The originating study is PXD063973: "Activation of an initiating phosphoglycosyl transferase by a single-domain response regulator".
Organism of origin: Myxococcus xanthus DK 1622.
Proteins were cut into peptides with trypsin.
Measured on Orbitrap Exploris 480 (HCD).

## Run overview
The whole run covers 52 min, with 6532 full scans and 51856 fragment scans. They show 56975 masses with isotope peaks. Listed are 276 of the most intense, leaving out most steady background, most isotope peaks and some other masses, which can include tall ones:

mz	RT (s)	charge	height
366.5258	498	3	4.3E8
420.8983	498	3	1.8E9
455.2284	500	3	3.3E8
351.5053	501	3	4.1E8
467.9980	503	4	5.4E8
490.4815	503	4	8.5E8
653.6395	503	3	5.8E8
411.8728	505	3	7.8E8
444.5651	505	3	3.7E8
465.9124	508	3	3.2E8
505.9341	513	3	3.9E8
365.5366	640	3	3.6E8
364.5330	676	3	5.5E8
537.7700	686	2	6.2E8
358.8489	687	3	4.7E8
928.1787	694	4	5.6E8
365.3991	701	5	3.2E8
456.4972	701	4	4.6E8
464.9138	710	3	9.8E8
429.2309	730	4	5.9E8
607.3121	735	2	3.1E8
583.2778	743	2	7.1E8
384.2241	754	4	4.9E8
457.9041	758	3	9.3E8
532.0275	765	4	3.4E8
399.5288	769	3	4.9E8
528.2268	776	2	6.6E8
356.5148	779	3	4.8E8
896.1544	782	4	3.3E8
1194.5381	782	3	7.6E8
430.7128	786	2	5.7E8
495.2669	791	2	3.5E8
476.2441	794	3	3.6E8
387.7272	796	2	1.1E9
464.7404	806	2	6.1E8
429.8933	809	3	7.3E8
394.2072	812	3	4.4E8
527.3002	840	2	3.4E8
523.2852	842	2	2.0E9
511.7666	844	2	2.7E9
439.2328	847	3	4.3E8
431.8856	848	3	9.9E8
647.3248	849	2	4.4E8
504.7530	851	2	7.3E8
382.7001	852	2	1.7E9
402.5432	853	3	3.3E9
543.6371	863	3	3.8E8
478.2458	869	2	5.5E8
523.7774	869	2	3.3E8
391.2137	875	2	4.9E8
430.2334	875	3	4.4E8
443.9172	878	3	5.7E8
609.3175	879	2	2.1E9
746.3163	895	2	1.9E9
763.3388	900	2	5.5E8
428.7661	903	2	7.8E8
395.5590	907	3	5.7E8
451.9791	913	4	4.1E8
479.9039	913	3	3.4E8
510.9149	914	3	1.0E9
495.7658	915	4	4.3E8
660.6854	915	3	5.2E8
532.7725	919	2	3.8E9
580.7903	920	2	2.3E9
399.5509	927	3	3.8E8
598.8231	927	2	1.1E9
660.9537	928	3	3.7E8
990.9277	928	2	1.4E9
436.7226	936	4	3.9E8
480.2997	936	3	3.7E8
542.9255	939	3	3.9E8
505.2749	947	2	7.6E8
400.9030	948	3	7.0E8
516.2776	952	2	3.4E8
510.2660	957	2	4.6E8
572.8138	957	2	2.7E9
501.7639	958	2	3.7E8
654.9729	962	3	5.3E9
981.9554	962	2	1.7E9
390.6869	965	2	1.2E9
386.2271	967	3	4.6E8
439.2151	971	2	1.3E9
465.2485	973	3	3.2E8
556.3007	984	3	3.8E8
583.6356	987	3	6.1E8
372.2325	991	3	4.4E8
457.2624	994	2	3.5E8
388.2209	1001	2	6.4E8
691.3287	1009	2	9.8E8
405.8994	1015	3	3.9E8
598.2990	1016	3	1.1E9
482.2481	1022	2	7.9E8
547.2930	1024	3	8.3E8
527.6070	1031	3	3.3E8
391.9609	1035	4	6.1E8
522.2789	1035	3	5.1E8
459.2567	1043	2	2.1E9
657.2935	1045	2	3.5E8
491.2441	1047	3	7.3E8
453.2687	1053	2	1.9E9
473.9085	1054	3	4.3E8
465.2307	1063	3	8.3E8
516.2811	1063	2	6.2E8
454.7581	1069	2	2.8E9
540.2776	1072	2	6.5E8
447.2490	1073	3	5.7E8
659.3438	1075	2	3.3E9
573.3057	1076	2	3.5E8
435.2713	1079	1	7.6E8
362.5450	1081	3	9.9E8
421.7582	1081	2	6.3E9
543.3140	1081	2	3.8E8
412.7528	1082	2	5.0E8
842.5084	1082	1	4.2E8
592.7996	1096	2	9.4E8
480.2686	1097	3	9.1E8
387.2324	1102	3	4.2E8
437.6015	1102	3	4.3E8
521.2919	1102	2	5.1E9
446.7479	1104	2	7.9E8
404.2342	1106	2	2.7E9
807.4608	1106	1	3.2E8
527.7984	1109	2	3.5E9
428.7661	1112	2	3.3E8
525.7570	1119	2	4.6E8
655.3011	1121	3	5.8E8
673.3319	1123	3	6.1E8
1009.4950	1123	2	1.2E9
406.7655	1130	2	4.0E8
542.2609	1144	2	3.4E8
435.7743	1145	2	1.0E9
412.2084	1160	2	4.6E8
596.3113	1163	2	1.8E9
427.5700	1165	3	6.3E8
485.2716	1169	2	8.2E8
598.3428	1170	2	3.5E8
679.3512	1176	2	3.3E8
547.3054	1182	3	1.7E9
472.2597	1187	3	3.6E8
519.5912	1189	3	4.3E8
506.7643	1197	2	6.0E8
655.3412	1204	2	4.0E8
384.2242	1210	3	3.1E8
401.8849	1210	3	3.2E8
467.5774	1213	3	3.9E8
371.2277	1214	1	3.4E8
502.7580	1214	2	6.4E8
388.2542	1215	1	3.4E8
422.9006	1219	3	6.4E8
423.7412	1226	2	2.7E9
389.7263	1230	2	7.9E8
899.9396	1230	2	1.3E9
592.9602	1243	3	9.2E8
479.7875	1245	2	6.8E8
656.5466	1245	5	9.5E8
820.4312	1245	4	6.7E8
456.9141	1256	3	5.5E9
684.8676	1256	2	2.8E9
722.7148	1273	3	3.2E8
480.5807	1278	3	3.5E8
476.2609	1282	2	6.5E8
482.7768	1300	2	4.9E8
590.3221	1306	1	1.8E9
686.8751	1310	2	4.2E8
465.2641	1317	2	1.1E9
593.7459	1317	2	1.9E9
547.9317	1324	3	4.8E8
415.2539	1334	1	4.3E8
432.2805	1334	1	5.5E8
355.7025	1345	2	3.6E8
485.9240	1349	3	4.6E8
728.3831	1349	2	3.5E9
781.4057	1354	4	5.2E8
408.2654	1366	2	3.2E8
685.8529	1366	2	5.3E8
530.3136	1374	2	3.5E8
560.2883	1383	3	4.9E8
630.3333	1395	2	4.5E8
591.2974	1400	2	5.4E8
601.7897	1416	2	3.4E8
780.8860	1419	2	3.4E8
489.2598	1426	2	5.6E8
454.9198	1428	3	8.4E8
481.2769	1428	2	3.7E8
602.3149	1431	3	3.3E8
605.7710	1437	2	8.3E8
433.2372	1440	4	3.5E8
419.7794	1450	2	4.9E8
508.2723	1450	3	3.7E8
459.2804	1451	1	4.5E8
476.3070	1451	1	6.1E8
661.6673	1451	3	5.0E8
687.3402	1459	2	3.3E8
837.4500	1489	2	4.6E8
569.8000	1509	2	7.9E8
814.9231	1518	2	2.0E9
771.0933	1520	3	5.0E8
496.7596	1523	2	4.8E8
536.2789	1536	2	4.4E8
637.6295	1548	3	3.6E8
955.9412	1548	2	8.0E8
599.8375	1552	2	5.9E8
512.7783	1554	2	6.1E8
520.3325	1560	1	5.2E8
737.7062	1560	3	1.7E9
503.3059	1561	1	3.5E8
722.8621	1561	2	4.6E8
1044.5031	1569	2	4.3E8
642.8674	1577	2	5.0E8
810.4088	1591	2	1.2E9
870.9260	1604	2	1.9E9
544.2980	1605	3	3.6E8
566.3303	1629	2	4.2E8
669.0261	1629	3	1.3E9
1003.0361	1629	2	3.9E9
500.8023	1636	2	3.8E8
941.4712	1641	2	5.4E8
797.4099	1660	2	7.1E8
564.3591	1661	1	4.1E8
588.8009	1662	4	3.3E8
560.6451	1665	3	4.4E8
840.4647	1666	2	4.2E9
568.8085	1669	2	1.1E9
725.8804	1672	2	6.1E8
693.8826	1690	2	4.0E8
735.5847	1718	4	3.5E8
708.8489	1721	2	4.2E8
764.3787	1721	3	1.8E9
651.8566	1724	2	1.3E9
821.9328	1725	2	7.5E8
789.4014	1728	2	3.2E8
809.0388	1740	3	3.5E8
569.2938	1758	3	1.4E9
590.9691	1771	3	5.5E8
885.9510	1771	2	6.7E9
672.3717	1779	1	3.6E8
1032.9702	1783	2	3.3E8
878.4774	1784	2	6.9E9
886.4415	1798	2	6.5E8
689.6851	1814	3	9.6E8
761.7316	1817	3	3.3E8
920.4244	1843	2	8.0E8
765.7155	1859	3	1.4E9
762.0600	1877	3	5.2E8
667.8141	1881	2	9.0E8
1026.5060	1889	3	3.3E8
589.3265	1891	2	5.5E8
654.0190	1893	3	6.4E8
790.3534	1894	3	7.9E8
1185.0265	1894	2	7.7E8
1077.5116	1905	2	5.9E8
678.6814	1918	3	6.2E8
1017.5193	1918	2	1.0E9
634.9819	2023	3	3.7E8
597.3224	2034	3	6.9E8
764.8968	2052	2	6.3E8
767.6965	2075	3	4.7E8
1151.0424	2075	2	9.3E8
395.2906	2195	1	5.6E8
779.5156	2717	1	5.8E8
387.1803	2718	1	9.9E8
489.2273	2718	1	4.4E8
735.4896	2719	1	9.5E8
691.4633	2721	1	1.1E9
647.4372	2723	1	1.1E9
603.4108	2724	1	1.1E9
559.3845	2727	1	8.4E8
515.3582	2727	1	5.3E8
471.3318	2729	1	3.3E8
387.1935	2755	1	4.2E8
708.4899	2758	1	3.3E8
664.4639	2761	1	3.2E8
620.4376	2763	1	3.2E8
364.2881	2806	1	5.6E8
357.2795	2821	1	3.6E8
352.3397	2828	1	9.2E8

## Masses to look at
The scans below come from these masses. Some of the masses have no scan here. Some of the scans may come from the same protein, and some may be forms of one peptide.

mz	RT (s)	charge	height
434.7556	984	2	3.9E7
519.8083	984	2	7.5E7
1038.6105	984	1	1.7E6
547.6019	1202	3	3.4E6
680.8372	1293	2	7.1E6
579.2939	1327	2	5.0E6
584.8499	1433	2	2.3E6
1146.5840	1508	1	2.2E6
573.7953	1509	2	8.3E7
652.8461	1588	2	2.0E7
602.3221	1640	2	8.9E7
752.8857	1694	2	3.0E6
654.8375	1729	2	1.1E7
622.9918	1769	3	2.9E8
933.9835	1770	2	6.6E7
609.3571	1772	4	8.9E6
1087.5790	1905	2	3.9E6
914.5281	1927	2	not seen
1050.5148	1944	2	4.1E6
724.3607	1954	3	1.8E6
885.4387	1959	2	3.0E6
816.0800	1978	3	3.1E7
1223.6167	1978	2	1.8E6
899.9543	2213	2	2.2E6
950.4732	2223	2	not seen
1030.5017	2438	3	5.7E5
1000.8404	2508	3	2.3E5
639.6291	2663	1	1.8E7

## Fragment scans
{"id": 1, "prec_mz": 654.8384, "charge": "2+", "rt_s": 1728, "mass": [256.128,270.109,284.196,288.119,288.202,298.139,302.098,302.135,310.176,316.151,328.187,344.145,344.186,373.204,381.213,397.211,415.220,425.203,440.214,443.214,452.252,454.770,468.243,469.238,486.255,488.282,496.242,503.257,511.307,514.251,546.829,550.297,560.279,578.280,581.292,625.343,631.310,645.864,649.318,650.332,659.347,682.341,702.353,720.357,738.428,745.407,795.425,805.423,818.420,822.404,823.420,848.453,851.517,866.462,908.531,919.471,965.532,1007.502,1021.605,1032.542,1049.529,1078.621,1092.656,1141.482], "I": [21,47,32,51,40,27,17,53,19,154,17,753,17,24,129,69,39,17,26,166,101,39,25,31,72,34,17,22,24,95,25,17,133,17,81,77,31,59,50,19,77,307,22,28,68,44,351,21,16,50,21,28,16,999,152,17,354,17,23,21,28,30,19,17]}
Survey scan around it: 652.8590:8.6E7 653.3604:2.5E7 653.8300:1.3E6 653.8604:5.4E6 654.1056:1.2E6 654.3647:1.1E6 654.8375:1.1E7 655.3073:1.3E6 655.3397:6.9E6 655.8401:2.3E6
Rank 1: DDLVALTEAYAK
Probability: 99%
Could also be: none found
What each peak is:
ion	m/z
y3 +YAK	381.21
y4 +A	452.25
y5 +E	581.29
y6 +T	682.34
y7 +L	795.43
y8 +A	866.46
y9 +V	965.53
y10 +L	1078.62
b3 +DDL	344.15
b4 +V	443.21
b5 +A	514.25
y8-H2O	848.45
b4-H2O	425.20
b5-H2O	496.24
a3	316.15
a4	415.22
a5	486.26
int. LVA	284.20
int. TEA	302.14
int. DLV	328.19

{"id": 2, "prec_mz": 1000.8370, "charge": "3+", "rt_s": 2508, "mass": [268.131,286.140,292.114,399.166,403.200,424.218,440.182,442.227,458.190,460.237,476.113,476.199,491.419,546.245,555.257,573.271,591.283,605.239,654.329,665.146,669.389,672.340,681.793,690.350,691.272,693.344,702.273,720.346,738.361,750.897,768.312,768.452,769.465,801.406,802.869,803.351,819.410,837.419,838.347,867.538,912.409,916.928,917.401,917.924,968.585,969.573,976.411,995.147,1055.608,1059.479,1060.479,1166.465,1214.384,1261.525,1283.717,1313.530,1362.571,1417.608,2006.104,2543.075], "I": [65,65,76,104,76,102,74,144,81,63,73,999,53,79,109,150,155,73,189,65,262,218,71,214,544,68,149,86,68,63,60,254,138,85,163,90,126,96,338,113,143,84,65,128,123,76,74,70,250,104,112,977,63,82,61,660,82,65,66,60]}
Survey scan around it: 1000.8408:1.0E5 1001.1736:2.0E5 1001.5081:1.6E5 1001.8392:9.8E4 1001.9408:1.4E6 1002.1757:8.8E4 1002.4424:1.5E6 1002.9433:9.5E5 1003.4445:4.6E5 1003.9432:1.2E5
Rank 1: RDDAEDPIFSDTLELDLSTVVPSLAGPK
Probability: 45%
Could also be: RDDAEDPLFSDTLELDLSTVVPSLAGPK [45%]
What each peak is (top candidate):
ion	m/z
y7	669.39
y8 +V	768.45
y9 +V	867.54
y10 +T	968.59
y11 +S	1055.61
y13 +DL	1283.72
b6	702.27
b8 +PI	912.41
b9 +F	1059.48
b11 +SD	1261.53
b12 +T	1362.57
b12++	681.79
b14++ +LE	802.87
b16++ +LD	916.93
b4-H2O	440.18
precursor-NH3+++	995.15
b9 isotope	1060.48

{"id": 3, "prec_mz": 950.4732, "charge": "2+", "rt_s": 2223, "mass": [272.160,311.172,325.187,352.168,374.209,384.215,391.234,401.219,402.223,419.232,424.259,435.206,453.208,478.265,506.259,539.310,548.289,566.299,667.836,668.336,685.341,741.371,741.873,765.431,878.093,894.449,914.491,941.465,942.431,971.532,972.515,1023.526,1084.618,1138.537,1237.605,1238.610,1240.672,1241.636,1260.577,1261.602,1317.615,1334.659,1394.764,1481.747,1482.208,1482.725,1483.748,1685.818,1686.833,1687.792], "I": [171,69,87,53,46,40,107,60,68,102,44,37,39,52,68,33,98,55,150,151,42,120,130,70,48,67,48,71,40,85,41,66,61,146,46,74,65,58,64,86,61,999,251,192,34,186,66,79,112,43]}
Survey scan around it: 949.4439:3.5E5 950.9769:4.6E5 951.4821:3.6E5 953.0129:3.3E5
Rank 1: TIGFFPVDEESLNYLR
Probability: 99%
Could also be: none found
What each peak is:
ion	m/z
y6	765.43
y8 +EE	1023.53
y9 +D	1138.54
y10 +V	1237.61
y11 +P	1334.66
y11++	667.84
y12 +F	1481.75
y12++	741.37
y14 +GF	1685.82
b3 +TIG	272.16
b4 +F	419.23
b5 +F	566.30
b4-H2O	401.22
b5-H2O	548.29
b12-H2O	1317.62
a4	391.23
precursor-H2O++	941.47
int. GFF	352.17
y11++ isotope	668.34
y12++ isotope	741.87
y14 isotope	1686.83

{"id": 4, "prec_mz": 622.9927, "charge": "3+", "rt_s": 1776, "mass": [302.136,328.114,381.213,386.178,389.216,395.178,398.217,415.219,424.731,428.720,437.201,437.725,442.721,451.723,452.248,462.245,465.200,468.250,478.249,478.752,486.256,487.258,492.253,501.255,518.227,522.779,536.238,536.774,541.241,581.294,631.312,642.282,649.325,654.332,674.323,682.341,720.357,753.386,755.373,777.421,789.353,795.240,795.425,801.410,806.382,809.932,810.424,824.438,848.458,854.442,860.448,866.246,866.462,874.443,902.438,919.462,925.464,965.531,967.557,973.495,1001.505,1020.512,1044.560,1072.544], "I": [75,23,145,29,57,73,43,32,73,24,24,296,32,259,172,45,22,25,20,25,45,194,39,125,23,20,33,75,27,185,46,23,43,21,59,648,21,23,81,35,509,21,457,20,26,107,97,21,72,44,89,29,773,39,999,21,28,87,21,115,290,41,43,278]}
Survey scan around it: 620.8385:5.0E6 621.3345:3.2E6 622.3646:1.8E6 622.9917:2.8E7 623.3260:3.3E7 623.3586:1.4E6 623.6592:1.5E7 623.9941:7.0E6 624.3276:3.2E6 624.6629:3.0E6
Compared with scan 1, this peptide measures about 558.29 Da heavier. The peaks in common include scan 1's y3, y4, y5, y6, y7, y8 and y9. Moved by the same mass: scan 1's b3 to 902.44 (b8 here), b4 to 1001.51 (b9 here), b5 to 1072.54 (b10 here).
Rank 1: FTGRPDDLVALTEAYAK
Probability: 99%
Could also be: none found
What each peak is:
ion	m/z
y3 +YAK	381.21
y4 +A	452.25
y5 +E	581.29
y6 +T	682.34
y7 +L	795.43
y7++	398.22
y8 +A	866.46
y9 +V	965.53
y15++	809.93
y16++ +T	860.45
b4	462.25
b6 +PD	674.32
b7 +D	789.35
b7++	395.18
b8 +L	902.44
b8++	451.72
b9 +V	1001.51
b9++	501.26
b10 +A	1072.54
b10++	536.77
y7-H2O	777.42
y7-H2O++	389.22
y8-H2O	848.46
y8-H2O++	424.73
y15-NH3++	801.41
b7-H2O++	386.18
b8-H2O++	442.72
b9-H2O++	492.25
a8	874.44
int. TEA	302.14
int. PDD	328.11
int. ALTE	415.22
int. TEAY	465.20

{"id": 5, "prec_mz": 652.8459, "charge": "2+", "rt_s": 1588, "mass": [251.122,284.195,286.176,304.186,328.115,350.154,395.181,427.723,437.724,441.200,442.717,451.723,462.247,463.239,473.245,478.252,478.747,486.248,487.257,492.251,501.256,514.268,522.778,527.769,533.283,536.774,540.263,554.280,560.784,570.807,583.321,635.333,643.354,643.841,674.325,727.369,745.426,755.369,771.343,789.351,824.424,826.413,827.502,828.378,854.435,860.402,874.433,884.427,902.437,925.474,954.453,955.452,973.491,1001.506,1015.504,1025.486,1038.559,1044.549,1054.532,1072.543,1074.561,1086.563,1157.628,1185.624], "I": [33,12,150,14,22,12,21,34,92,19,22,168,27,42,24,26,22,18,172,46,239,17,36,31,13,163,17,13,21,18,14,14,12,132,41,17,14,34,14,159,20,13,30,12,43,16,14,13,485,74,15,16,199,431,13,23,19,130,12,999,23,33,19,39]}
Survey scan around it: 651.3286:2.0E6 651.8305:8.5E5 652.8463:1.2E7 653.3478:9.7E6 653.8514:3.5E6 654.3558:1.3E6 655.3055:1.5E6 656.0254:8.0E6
Against scan 4, the neutral mass is about 562.28 Da lighter. Shared peaks include scan 4's b7, b7++, b8, b8++, b9, b9++, b10 and b10++. Shifted by that mass: that scan's y8 to 304.19 (y3 here).
Rank 1: FTGRPDDLVALT
Probability: 99%
Could also be: none found
What each peak is:
ion	m/z
y3 +ALT	304.19
y11	1157.63
b4	462.25
b6 +PD	674.33
b7 +D	789.35
b7++	395.18
b8 +L	902.44
b8++	451.72
b9 +V	1001.51
b9++	501.26
b10 +A	1072.54
b10++	536.77
b11 +L	1185.62
y3-H2O	286.18
y10-H2O	1038.56
b7-H2O	771.34
b8-H2O	884.43
b8-H2O++	442.72
b9-H2O++	492.25
b10-H2O	1054.53
b10-H2O++	527.77
a10	1044.55
precursor-H2O++	643.84
int. LVA	284.20
int. PDD	328.12
int. PDDL	441.20
int. PDDLV	540.26

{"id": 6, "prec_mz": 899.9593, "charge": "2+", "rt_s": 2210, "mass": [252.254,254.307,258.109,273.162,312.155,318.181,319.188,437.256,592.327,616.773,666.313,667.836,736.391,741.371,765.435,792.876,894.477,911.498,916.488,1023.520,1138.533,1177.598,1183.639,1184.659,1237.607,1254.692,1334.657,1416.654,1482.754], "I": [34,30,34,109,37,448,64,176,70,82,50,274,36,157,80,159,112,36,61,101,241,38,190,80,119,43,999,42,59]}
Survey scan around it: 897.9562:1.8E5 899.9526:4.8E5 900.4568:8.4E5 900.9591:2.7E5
Against scan 3, the neutral mass is about 101.03 Da lighter. Shared peaks include that scan's y6, y8, y9, y10, y11, y11++ and y12++.
Rank 1: IGFFPVDEESLNYLR
Probability: 90%
Could also be: none found
What each peak is:
ion	m/z
y6	765.44
y7 +E	894.48
y8 +E	1023.52
y9 +D	1138.53
y10 +V	1237.61
y11 +P	1334.66
y11++	667.84
y12++ +F	741.37
b3 +IGF	318.18
int. PVD	312.16

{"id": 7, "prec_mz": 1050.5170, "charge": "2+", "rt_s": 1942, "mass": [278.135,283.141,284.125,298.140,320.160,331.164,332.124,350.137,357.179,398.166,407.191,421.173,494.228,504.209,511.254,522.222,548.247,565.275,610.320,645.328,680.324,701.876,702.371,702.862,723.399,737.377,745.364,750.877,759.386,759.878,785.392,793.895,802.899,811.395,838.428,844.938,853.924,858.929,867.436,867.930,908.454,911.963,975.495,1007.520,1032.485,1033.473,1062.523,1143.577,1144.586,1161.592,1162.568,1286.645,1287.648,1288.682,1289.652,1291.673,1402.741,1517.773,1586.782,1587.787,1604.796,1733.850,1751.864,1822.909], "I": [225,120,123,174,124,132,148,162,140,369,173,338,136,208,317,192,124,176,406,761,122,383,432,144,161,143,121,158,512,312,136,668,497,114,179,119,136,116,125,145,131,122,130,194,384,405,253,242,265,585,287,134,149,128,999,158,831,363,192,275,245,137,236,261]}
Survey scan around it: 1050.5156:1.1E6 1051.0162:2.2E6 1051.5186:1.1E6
Rank 1: NPADLVIDHSVQIDSFATSA
Probability: 99%
Could also be: none found
What each peak is:
ion	m/z
y3 +TSA	278.14
y8	811.40
b3 +NPA	283.14
b4 +D	398.17
b5 +L	511.25
b6 +V	610.32
b7 +I	723.40
b8 +D	838.43
b9 +H	975.50
b10 +S	1062.52
b11 +V	1161.59
b12 +Q	1289.65
b12++	645.33
b13 +I	1402.74
b13++	701.88
b14 +D	1517.77
b14++	759.39
b15 +S	1604.80
b15++	802.90
b16 +F	1751.86
b17 +A	1822.91
b17++	911.96
y4-H2O	331.16
y13-H2O++	680.32
b5-NH3	494.23
b11-H2O	1143.58
b11-NH3	1144.59
b14-NH3++	750.88
b15-H2O	1586.78
b15-NH3	1587.79
b15-H2O++	793.90
b16-H2O	1733.85
b16-H2O++	867.44
b16-NH3++	867.93
int. PAD	284.13
int. FAT	320.16
int. DSF-H2O	332.12
int. DSF	350.14
int. QID	357.18
int. SFAT	407.19
int. DSFA	421.17
b13++ isotope	702.37

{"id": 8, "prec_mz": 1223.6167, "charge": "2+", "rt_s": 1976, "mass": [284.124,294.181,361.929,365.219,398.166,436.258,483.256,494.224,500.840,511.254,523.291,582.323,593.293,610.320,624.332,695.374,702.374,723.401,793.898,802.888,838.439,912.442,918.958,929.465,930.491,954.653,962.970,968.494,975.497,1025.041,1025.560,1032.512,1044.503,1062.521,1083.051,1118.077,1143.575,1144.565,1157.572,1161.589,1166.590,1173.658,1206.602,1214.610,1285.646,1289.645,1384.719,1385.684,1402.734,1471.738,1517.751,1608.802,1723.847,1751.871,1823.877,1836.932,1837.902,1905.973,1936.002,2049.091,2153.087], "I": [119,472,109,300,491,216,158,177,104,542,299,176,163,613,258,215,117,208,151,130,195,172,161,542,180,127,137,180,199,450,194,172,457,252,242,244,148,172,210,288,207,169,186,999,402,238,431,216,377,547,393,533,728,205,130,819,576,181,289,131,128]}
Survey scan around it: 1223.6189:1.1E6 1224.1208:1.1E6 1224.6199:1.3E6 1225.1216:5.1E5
Against scan 7, the neutral mass is about 346.20 Da heavier. Shared peaks include scan 7's b9, b10, b11, b12, b13, b14, b15++ and b16. Moved by the same mass: scan 7's y3 to 624.33 (y6 here), y8 to 1157.57 (y11 here).
Rank 1: NPADLVIDHSVQIDSFATSAAFK
Probability: 99%
Could also be: none found
What each peak is:
ion	m/z
y2 +FK	294.18
y3 +A	365.22
y4 +A	436.26
y5 +S	523.29
y6 +T	624.33
y7 +A	695.37
y9 +SF	929.47
y10 +D	1044.50
y11 +I	1157.57
y12 +Q	1285.65
y13 +V	1384.72
y14 +S	1471.74
y15 +H	1608.80
y16 +D	1723.85
y17 +I	1836.93
y17++	918.96
y18 +V	1936.00
y18++	968.49
y19 +L	2049.09
y19++	1025.04
y21++ +AD	1118.08
y22++ +P	1166.59
b4	398.17
b5 +L	511.25
b6 +V	610.32
b7 +I	723.40
b8 +D	838.44
b9 +H	975.50
b10 +S	1062.52
b11 +V	1161.59
b12 +Q	1289.65
b13 +I	1402.73
b14 +D	1517.75
b15++ +S	802.89
b16 +F	1751.87
b21	2153.09
y9-NH3	912.44
b5-NH3	494.22
b6-NH3	593.29
b11-H2O	1143.58
b11-NH3	1144.57
b13-NH3	1385.68
b15-H2O++	793.90
b20-H2O++	1032.51
a5	483.26
a6	582.32
precursor-H2O++	1214.61
int. PAD	284.12

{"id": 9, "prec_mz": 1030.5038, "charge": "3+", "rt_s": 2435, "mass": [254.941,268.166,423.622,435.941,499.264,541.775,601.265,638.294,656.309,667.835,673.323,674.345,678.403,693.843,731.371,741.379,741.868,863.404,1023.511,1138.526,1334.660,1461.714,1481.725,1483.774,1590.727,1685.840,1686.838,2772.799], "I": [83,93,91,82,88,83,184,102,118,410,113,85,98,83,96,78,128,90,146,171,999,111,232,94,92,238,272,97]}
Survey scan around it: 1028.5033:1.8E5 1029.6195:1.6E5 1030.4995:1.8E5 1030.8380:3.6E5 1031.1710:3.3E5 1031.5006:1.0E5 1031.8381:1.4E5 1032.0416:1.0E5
Compared with scan 3, the neutral mass is about 1189.56 Da heavier. Recurring here: that scan's y8, y9, y11, y11++, y12, y12++ and y14. Shifted by that mass: that scan's b3 to 1461.71 (b15 here).
Rank 1: ATIANMAPEYGATIGFFPVDEESLNYLR
Probability: 90%
Could also be: none found
What each peak is:
ion	m/z
y5	678.40
y8 +EES	1023.51
y9 +D	1138.53
y11 +PV	1334.66
y11++	667.84
y12 +F	1481.73
y12++	741.38
y14 +GF	1685.84
b7	673.32
b15	1461.71
b3-H2O	268.17
b7-NH3	656.31
y14 isotope	1686.84

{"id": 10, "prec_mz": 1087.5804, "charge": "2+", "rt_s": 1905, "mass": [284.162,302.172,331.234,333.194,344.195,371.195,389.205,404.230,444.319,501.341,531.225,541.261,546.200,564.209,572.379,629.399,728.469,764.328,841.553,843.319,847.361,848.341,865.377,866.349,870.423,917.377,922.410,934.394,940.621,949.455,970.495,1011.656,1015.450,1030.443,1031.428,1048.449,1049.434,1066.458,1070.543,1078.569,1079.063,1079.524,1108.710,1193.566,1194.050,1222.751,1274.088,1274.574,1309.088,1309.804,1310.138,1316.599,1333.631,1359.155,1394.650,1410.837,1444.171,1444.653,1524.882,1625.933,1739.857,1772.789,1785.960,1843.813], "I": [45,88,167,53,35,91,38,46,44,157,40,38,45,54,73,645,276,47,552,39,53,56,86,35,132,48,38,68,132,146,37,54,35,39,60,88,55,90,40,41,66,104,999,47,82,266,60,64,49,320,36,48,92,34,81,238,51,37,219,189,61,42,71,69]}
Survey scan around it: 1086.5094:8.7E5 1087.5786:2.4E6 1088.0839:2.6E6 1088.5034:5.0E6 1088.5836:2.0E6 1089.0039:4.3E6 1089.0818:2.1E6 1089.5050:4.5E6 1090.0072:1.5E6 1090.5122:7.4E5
Rank 1: SITSC(cam)TNTSNPAVLVGAGILAK
Probability: 99%
Could also be: none found
What each peak is:
ion	m/z
y3 +LAK	331.23
y4 +I	444.32
y5 +G	501.34
y6 +A	572.38
y7 +G	629.40
y8 +V	728.47
y9 +L	841.55
y10 +V	940.62
y11 +A	1011.66
y12 +P	1108.71
y13 +N	1222.75
y14 +S	1309.80
y15 +T	1410.84
y16 +N	1524.88
y17 +T	1625.93
y18 +C(cam)	1785.96
b3 +SIT	302.17
b4 +S	389.21
b7 +C(cam)TN	764.33
b8 +T	865.38
b10 +SN	1066.46
b3-H2O	284.16
b4-H2O	371.20
b5-H2O	531.23
b8-H2O	847.36
b8-NH3	848.34
b9-H2O	934.39
b10-H2O	1048.45
b10-NH3	1049.43
b13-NH3	1316.60
precursor-H2O++	1078.57
precursor-NH3++	1079.06

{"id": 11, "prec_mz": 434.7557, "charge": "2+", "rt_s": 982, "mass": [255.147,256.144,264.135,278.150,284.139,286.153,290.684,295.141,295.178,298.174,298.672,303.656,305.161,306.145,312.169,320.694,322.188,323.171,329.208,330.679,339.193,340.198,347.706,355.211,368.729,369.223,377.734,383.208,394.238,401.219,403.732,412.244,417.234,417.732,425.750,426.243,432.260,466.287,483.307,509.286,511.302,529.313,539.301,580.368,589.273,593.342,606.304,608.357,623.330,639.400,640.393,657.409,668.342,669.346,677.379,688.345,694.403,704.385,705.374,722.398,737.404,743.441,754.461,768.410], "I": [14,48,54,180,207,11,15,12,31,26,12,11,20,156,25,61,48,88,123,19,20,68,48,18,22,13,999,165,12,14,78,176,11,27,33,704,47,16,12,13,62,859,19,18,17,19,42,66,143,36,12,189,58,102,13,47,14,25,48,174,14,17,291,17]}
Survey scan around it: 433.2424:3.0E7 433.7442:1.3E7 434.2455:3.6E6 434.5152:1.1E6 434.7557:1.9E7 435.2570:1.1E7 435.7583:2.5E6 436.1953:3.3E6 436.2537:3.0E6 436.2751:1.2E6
Rank 1: NPKPWVK
Probability: 99%
Could also be: none found
What each peak is:
ion	m/z
y3 +WVK	432.26
y4 +P	529.31
y5 +K	657.41
y5++	329.21
y6 +P	754.46
y6++	377.73
b3 +NPK	340.20
b5 +PW	623.33
b5++	312.17
b6 +V	722.40
y4-H2O	511.30
y5-NH3++	320.69
y6-NH3++	369.22
b3-H2O	322.19
b3-NH3	323.17
b5-NH3	606.30
b5-NH3++	303.66
b6-H2O	704.39
b6-NH3	705.37
a6	694.40
precursor-H2O++	425.75
precursor-NH3++	426.24
int. PW-CO	256.14
int. PW	284.14
int. WV	286.15
int. PWV	383.21
int. PKPW	509.29
int. PKPWV	608.36

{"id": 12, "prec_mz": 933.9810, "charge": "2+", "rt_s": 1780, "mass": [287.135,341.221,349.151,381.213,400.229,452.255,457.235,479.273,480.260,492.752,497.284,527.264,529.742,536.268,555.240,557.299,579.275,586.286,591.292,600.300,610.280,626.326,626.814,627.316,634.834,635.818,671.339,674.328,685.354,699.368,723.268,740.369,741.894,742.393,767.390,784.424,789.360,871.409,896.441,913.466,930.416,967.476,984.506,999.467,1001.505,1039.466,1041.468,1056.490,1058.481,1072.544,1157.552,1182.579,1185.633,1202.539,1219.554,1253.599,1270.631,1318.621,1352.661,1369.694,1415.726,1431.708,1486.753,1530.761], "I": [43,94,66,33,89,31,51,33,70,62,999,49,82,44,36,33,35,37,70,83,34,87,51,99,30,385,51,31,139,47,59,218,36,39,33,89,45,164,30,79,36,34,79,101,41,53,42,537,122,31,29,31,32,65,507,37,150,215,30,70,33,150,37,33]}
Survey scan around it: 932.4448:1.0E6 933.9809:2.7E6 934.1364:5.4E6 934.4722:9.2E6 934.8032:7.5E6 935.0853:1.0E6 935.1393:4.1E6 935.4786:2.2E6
Same neutral mass as scan 4, at another charge and at about the same time. Shared peaks include that scan's b6, b7, b9, b10, y3 and y4.
Rank 1: FTGRPDDLVALTEAYAK
Probability: 90%
Could also be: none found
What each peak is:
ion	m/z
y3 +YAK	381.21
y4 +A	452.26
b6	674.33
b7 +D	789.36
b9 +LV	1001.51
b10 +A	1072.54
b11 +L	1185.63
b13 +TE	1415.73
b14 +A	1486.75
b9-NH3++	492.75
b12-H2O++	634.83
b13-H2O++	699.37
Probably co-isolated: VIQTDNLEASQAVLVYGQMNEPPGAR (3+, m/z 934.14): b3 341.22, y4 400.23, y5 497.28, b5 557.30, y6 626.33, b6 671.34, y7 740.37, b7 784.42, y8 871.41, b8 913.47, b9 984.51, y9 999.47, y10 1056.49, y11 1219.55, b12 1270.63, y12 1318.62, b13 1369.69, y13 1431.71

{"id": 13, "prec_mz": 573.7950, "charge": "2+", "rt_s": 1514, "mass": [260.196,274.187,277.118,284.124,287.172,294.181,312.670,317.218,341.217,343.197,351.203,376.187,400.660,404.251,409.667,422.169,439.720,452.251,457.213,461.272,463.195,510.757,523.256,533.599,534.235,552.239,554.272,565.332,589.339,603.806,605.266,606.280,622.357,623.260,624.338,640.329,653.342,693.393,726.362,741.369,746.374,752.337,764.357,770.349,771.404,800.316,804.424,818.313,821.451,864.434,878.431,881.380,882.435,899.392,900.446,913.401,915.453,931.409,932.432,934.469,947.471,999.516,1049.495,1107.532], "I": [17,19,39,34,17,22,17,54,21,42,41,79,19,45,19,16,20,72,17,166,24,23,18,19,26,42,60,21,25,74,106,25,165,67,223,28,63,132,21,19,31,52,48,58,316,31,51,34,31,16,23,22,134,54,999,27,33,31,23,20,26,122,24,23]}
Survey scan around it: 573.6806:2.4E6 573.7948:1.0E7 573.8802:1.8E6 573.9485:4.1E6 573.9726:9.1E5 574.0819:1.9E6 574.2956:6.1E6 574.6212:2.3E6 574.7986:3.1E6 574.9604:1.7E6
Rank 1: FVEFYGSGLK
Probability: 99%
Could also be: none found
What each peak is:
ion	m/z
y2 +LK	260.20
y3 +G	317.22
y4 +S	404.25
y5 +G	461.27
y6 +Y	624.34
y6++	312.67
y7 +F	771.40
y8 +E	900.45
y9 +V	999.52
b3 +FVE	376.19
b4 +F	523.26
y8-H2O	882.44
int. EF	277.12

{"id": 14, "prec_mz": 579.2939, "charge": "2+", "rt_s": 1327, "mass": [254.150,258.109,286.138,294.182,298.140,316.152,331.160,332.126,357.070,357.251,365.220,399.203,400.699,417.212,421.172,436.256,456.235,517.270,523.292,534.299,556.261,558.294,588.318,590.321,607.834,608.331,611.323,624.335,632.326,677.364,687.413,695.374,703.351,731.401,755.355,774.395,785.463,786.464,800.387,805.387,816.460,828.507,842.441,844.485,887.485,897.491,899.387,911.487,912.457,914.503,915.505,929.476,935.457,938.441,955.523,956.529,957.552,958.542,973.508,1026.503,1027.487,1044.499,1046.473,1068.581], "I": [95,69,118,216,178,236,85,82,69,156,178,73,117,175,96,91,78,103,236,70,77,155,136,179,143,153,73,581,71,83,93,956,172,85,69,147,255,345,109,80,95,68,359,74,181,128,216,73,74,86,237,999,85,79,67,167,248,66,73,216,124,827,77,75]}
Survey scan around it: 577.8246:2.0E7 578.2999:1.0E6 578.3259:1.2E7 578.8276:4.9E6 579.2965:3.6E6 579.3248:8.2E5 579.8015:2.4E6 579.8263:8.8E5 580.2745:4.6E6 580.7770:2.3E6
Relative to scan 8, this peptide measures about 1288.65 Da lighter. Recurring here: scan 8's y2, y3, y4, y5, y6, y7, y9 and y10.
Rank 1: IDSFATSAAFK
Probability: 99%
Could also be: none found
What each peak is:
ion	m/z
y2 +FK	294.18
y3 +A	365.22
y4 +A	436.26
y5 +S	523.29
y6 +T	624.34
y7 +A	695.37
y8 +F	842.44
y9 +S	929.48
y10 +D	1044.50
b3 +IDS	316.15
y7-H2O	677.36
y9-NH3	912.46
y9-H2O++	456.24
b3-H2O	298.14
int. ATSA	331.16
int. DSFA	421.17

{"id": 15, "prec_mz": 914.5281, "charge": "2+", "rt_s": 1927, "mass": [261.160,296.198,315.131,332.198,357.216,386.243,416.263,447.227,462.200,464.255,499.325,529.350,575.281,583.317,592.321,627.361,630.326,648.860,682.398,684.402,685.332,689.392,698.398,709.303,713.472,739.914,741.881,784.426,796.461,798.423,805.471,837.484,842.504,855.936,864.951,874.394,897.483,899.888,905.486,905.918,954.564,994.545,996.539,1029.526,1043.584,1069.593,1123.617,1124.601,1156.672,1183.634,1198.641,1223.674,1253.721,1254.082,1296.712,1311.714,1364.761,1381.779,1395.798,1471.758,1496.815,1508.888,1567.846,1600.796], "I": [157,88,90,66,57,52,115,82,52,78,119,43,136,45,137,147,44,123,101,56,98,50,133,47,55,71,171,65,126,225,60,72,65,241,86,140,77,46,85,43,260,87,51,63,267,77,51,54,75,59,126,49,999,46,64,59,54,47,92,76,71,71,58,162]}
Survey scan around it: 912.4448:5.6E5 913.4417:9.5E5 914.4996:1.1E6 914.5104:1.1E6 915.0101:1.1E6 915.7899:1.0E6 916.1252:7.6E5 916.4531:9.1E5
Rank 1: LSGKLPAGATATDLVLTVT
Probability: 75%
Could also be: none found
What each peak is:
ion	m/z
b4	386.24
b5 +L	499.33
b13	1183.63
b13++	592.32
b14 +L	1296.71
b14++	648.86
b15 +V	1395.80
b15++	698.40
b16 +L	1508.89
b17++ +T	805.47
y14-H2O	1311.71
b13-H2O++	583.32
b15-H2O++	689.39
b17-H2O++	796.46

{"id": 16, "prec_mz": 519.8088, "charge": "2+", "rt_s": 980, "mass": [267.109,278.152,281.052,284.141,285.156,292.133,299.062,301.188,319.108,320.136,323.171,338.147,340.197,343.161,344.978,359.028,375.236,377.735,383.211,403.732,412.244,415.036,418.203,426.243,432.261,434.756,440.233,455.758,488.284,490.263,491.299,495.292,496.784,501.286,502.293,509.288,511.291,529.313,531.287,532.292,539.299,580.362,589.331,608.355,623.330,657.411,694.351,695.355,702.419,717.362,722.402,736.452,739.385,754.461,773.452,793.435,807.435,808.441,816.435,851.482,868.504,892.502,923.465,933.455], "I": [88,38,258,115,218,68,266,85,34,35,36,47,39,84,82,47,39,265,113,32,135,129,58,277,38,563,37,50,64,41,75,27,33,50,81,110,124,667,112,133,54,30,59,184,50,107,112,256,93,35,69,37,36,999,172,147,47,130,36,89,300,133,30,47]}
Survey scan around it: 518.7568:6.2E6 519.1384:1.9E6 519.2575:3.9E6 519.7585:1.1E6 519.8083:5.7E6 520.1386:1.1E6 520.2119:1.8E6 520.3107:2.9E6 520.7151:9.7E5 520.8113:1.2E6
Relative to scan 11, the neutral mass is about 170.11 Da heavier. The two peak together, so the shorter may have broken off the longer in the ion source. The peaks in common include scan 11's y3, y4, y5, y6 and y6++. Moved by the same mass: that scan's b5 to 793.44 (b7 here), b6 to 892.50 (b8 here).
Rank 1: GLNPKPWVK
Probability: 99%
Could also be: none found
What each peak is:
ion	m/z
y3 +WVK	432.26
y4 +P	529.31
y5 +K	657.41
y6 +P	754.46
y6++	377.74
y7 +N	868.50
y7++	434.76
y8++ +L	491.30
b3 +GLN	285.16
b7	793.44
b8 +V	892.50
y7-NH3	851.48
y7-NH3++	426.24
precursor-NH3++	511.29
int. PW	284.14
int. NPK	340.20
int. PWV	383.21
int. PKPW	509.29
int. PKPWV	608.36

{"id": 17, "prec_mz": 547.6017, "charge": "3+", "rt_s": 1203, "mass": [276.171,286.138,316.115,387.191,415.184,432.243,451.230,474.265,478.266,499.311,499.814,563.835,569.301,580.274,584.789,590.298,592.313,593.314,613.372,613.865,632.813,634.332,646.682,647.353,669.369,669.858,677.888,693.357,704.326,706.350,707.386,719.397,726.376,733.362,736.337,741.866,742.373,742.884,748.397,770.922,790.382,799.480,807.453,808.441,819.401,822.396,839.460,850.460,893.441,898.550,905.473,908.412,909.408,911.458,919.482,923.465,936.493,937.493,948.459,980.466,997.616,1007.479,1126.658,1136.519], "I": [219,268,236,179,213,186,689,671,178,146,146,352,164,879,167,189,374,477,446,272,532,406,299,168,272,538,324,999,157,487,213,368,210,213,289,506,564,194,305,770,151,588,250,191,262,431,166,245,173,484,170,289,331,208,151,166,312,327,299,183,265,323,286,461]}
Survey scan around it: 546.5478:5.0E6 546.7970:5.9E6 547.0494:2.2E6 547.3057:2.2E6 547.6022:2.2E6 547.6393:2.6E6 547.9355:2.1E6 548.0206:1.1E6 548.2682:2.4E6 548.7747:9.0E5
Rank 1: SAAFKENAELEFER
Probability: 99%
Could also be: none found
What each peak is:
ion	m/z
y3 +FER	451.23
y4 +E	580.27
y5 +L	693.36
y6 +E	822.40
y7 +A	893.44
y8 +N	1007.48
y9 +E	1136.52
y10++ +K	632.81
y11++ +F	706.35
y12++ +A	741.87
b8	819.40
y12-NH3++	733.36
y12++ isotope	742.37

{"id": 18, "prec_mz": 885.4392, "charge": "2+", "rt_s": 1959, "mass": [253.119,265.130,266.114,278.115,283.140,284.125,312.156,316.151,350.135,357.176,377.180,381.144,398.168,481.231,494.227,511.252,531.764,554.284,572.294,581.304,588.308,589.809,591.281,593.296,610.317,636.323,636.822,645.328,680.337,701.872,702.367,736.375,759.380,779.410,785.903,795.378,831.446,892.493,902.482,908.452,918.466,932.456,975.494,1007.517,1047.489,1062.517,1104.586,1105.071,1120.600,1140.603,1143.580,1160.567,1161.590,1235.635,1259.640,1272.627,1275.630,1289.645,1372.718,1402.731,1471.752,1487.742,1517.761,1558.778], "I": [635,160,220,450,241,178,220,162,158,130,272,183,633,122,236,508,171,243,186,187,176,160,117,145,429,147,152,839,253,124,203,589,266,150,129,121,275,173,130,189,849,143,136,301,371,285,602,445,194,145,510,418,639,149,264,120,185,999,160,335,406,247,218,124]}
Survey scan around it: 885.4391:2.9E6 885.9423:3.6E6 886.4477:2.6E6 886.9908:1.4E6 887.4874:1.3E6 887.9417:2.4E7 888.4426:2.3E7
Against scan 7, the neutral mass is about 330.16 Da lighter. The peaks in common include scan 7's b10, b11, b12, b12++, b13, b13++, b14 and b14++. Moved by the same mass: scan 7's y8 to 481.23 (y4 here).
Rank 1: NPADLVIDHSVQIDSF
Probability: 99%
Could also be: none found
What each peak is:
ion	m/z
y2 +SF	253.12
y4 +ID	481.23
y7 +SVQ	795.38
y8 +H	932.46
y9 +D	1047.49
y10 +I	1160.57
y11 +V	1259.64
y12 +L	1372.72
y13 +D	1487.74
y14 +A	1558.78
b3 +NPA	283.14
b4 +D	398.17
b5 +L	511.25
b6 +V	610.32
b9 +IDH	975.49
b10 +S	1062.52
b10++	531.76
b11 +V	1161.59
b11++	581.30
b12 +Q	1289.65
b12++	645.33
b13 +I	1402.73
b13++	701.87
b14 +D	1517.76
b14++	759.38
y3-H2O	350.14
y5-H2O	591.28
b3-H2O	265.13
b3-NH3	266.11
b4-NH3	381.14
b5-NH3	494.23
b6-NH3	593.30
b11-H2O	1143.58
b11-H2O++	572.29
b12-NH3	1272.63
b12-H2O++	636.32
b12-NH3++	636.82
int. PAD	284.13
int. IDS	316.15
int. QID	357.18
b13++ isotope	702.37

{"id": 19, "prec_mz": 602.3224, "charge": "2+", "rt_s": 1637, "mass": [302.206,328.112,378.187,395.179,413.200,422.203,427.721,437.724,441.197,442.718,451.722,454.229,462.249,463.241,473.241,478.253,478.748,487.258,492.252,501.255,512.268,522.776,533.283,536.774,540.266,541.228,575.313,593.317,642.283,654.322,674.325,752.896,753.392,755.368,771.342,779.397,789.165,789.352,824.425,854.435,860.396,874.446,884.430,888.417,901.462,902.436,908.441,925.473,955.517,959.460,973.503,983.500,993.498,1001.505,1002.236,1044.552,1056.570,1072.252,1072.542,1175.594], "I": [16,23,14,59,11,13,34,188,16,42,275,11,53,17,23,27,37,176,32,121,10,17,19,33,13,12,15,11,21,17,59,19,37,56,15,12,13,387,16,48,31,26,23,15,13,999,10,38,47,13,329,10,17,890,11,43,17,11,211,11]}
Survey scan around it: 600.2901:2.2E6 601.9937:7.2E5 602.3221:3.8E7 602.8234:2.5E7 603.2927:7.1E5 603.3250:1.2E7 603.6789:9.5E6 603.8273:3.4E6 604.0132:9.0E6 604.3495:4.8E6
Relative to scan 5, the neutral mass is about 101.05 Da lighter. Shared peaks include scan 5's b7, b7++, b8, b8++, b9, b9++, b10 and b10++. Shifted by that mass: that scan's y11 to 1056.57 (y10 here).
Rank 1: FTGRPDDLVAL
Probability: 99%
Could also be: none found
What each peak is:
ion	m/z
y3 +VAL	302.21
y9	955.52
y10 +T	1056.57
b4	462.25
b6 +PD	674.33
b7 +D	789.35
b7++	395.18
b8 +L	902.44
b8++	451.72
b9 +V	1001.51
b9++	501.26
b10 +A	1072.54
b10++	536.77
b7-H2O	771.34
b8-H2O	884.43
b8-H2O++	442.72
b9-H2O	983.50
b9-H2O++	492.25
a8	874.45
a9	973.50
a10	1044.55
precursor-H2O++	593.32
int. PDD	328.11
int. PDDL	441.20
int. PDDLV	540.27

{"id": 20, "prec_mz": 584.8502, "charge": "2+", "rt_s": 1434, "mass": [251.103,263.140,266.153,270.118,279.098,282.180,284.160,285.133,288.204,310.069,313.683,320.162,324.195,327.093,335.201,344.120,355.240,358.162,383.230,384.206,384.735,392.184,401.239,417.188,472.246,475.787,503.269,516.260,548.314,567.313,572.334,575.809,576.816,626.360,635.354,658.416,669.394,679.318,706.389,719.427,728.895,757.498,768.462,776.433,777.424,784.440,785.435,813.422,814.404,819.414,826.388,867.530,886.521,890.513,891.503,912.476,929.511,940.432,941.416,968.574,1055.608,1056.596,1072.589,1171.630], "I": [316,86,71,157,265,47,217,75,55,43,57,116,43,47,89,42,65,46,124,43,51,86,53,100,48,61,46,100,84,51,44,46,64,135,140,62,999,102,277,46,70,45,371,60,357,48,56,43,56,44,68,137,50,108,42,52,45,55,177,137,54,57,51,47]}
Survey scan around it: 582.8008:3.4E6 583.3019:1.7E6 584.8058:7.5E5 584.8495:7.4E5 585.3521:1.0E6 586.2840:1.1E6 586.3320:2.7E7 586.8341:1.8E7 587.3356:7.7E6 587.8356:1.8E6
Rank 1: LSTVVPSLAGPK
Probability: 99%
Could also be: none found
What each peak is:
ion	m/z
y6	572.33
y7 +P	669.39
y7++	335.20
y8 +V	768.46
y8++	384.74
y9 +V	867.53
y10 +T	968.57
y11 +S	1055.61
b4	401.24
y10-H2O++	475.79
b3-H2O	284.16
b4-H2O	383.23

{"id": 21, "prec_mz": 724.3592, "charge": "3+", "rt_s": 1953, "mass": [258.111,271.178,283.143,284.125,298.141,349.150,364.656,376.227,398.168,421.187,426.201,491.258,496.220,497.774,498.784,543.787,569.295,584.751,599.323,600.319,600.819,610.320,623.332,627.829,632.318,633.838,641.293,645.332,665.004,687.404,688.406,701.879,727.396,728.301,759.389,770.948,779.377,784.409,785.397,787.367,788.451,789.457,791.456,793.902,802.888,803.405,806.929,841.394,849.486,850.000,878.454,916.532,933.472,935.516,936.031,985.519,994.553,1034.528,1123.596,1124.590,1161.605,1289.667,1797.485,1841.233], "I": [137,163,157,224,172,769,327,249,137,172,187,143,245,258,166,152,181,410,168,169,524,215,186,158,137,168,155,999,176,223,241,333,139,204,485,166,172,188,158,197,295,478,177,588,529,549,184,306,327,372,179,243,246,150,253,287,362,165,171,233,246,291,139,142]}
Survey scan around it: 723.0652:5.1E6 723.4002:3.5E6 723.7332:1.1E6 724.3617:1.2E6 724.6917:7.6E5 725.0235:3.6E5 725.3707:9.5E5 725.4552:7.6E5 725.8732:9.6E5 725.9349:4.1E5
Compared with scan 7, this peptide measures about 71.04 Da heavier. The peaks in common include that scan's b4, b6, b11, b12, b12++, b13++, b14++ and b15++.
Rank 1: NPADLVIDHSVQIDSFATSAA
Probability: 80%
Could also be: none found
What each peak is:
ion	m/z
b3 +NPA	283.14
b4 +D	398.17
b6 +LV	610.32
b11	1161.61
b12 +Q	1289.67
b12++	645.33
b13++ +I	701.88
b14++ +D	759.39
b15++ +S	802.89
y17-H2O++	878.45
b15-H2O++	793.90
int. PAD	284.13

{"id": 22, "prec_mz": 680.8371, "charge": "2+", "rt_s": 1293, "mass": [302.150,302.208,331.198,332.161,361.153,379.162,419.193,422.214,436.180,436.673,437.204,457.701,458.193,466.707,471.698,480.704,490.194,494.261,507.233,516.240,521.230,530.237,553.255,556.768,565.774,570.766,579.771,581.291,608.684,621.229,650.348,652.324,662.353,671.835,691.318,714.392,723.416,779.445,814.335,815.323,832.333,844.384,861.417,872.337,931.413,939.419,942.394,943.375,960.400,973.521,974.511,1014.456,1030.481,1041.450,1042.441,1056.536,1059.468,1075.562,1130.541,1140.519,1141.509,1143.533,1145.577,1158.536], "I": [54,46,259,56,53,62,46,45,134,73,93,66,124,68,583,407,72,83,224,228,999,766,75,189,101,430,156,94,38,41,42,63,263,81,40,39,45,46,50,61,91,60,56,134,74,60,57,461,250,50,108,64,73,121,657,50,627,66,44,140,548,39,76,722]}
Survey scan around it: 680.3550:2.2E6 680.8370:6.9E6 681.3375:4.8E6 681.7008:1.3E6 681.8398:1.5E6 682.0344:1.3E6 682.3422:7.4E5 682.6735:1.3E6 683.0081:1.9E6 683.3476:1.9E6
Rank 1: QSYQMGHGAVVIA
Probability: 99%
Could also be: none found
What each peak is:
ion	m/z
y3 +VIA	302.21
y8	723.42
y11 +YQM	1145.58
b3 +QSY	379.16
b7	832.33
b9 +GA	960.40
b9++	480.70
b10 +V	1059.47
b10++	530.24
b11 +V	1158.54
b11++	579.77
b3-H2O	361.15
b4-NH3	490.19
b5-NH3	621.23
b7-H2O	814.34
b8-NH3	872.34
b8-H2O++	436.18
b8-NH3++	436.67
b9-H2O	942.39
b9-NH3	943.38
b9-H2O++	471.70
b10-H2O	1041.45
b10-NH3	1042.44
b10-H2O++	521.23
b11-H2O	1140.52
b11-NH3	1141.51
b11-H2O++	570.77
a11	1130.54
precursor-H2O++	671.84

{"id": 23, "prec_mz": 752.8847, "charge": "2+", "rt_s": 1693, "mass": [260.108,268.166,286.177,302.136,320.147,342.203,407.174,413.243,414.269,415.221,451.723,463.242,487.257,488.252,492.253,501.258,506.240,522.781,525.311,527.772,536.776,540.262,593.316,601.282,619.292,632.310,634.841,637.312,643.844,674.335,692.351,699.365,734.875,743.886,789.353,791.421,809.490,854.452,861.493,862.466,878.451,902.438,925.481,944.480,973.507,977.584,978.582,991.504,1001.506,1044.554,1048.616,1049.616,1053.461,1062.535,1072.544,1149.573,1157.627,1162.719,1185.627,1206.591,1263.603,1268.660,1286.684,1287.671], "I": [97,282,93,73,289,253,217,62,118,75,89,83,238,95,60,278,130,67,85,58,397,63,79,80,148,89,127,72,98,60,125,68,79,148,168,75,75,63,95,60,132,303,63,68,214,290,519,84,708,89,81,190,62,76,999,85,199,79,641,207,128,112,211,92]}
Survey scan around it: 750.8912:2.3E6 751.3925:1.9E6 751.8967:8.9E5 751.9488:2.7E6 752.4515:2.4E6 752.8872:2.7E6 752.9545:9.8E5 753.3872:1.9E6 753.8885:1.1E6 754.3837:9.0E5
Compared with scan 5, the neutral mass is about 200.08 Da heavier. The peaks in common include that scan's b7, b8, b8++, b9, b9++, b10, b10++ and b11.
Rank 1: FTGRPDDLVALTEA
Probability: 99%
Could also be: none found
What each peak is:
ion	m/z
y3 +TEA	320.15
b7	789.35
b8 +L	902.44
b8++	451.72
b9 +V	1001.51
b9++	501.26
b10 +A	1072.54
b10++	536.78
b11 +L	1185.63
b11++	593.32
b12 +T	1286.68
b12++	643.84
y3-H2O	302.14
y4-H2O	415.22
b9-H2O++	492.25
b10-H2O++	527.77
b12-H2O	1268.66
b12-H2O++	634.84
b13-H2O++	699.37
a9	973.51
a10	1044.55
a11	1157.63
precursor-H2O++	743.89
int. ALT-H2O	268.17
int. ALT	286.18

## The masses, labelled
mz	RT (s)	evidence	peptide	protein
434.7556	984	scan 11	NPKPWVK	acnA
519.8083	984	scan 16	GLNPKPWVK	acnA
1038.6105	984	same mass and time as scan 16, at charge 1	GLNPKPWVK	acnA
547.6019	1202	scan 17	SAAFKENAELEFER	acnA
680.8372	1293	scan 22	QSYQMGHGAVVIA	acnA
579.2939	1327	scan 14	IDSFATSAAFK	acnA
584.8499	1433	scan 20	LSTVVPSLAGPK	acnA
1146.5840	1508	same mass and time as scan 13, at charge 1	FVEFYGSGLK	acnA
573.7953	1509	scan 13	FVEFYGSGLK	acnA
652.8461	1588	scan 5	FTGRPDDLVALT	acnA
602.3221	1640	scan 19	FTGRPDDLVAL	acnA
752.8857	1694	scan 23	FTGRPDDLVALTEA	acnA
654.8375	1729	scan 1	DDLVALTEAYAK	acnA
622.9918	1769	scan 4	FTGRPDDLVALTEAYAK	acnA
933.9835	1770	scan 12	FTGRPDDLVALTEAYAK	acnA
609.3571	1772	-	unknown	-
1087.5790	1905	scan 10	SITSC(cam)TNTSNPAVLVGAGILAK	acnA
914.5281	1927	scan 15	LSGKLPAGATATDLVLTVT (uncertain)	acnA, if the peptide is right
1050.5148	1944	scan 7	NPADLVIDHSVQIDSFATSA	acnA
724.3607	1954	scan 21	NPADLVIDHSVQIDSFATSAA (uncertain)	acnA, if the peptide is right
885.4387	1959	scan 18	NPADLVIDHSVQIDSF	acnA
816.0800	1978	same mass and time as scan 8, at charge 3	NPADLVIDHSVQIDSFATSAAFK	acnA
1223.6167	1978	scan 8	NPADLVIDHSVQIDSFATSAAFK	acnA
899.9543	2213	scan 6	IGFFPVDEESLNYLR	acnA
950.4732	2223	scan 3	TIGFFPVDEESLNYLR	acnA
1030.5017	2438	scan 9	ATIANMAPEYGATIGFFPVDEESLNYLR	acnA
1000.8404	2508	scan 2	RDDAEDPIFSDTLELDLSTVVPSLAGPK (I or L uncertain)	acnA
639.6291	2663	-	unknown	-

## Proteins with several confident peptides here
- Scans 1, 2, 3, 4, 5, 6, 7, 8, 9, 10, 11, 12, 13, 14, 16, 17, 18, 19, 20, 22 and 23: 20 peptides of Aconitate hydratase (acnA, Q1DCK3). These scans cover residues 119-150, 278-287, 295-339, 346-373, 434-468 and 474-482 of its 909 residues. Scans 15 and 21 may belong here too.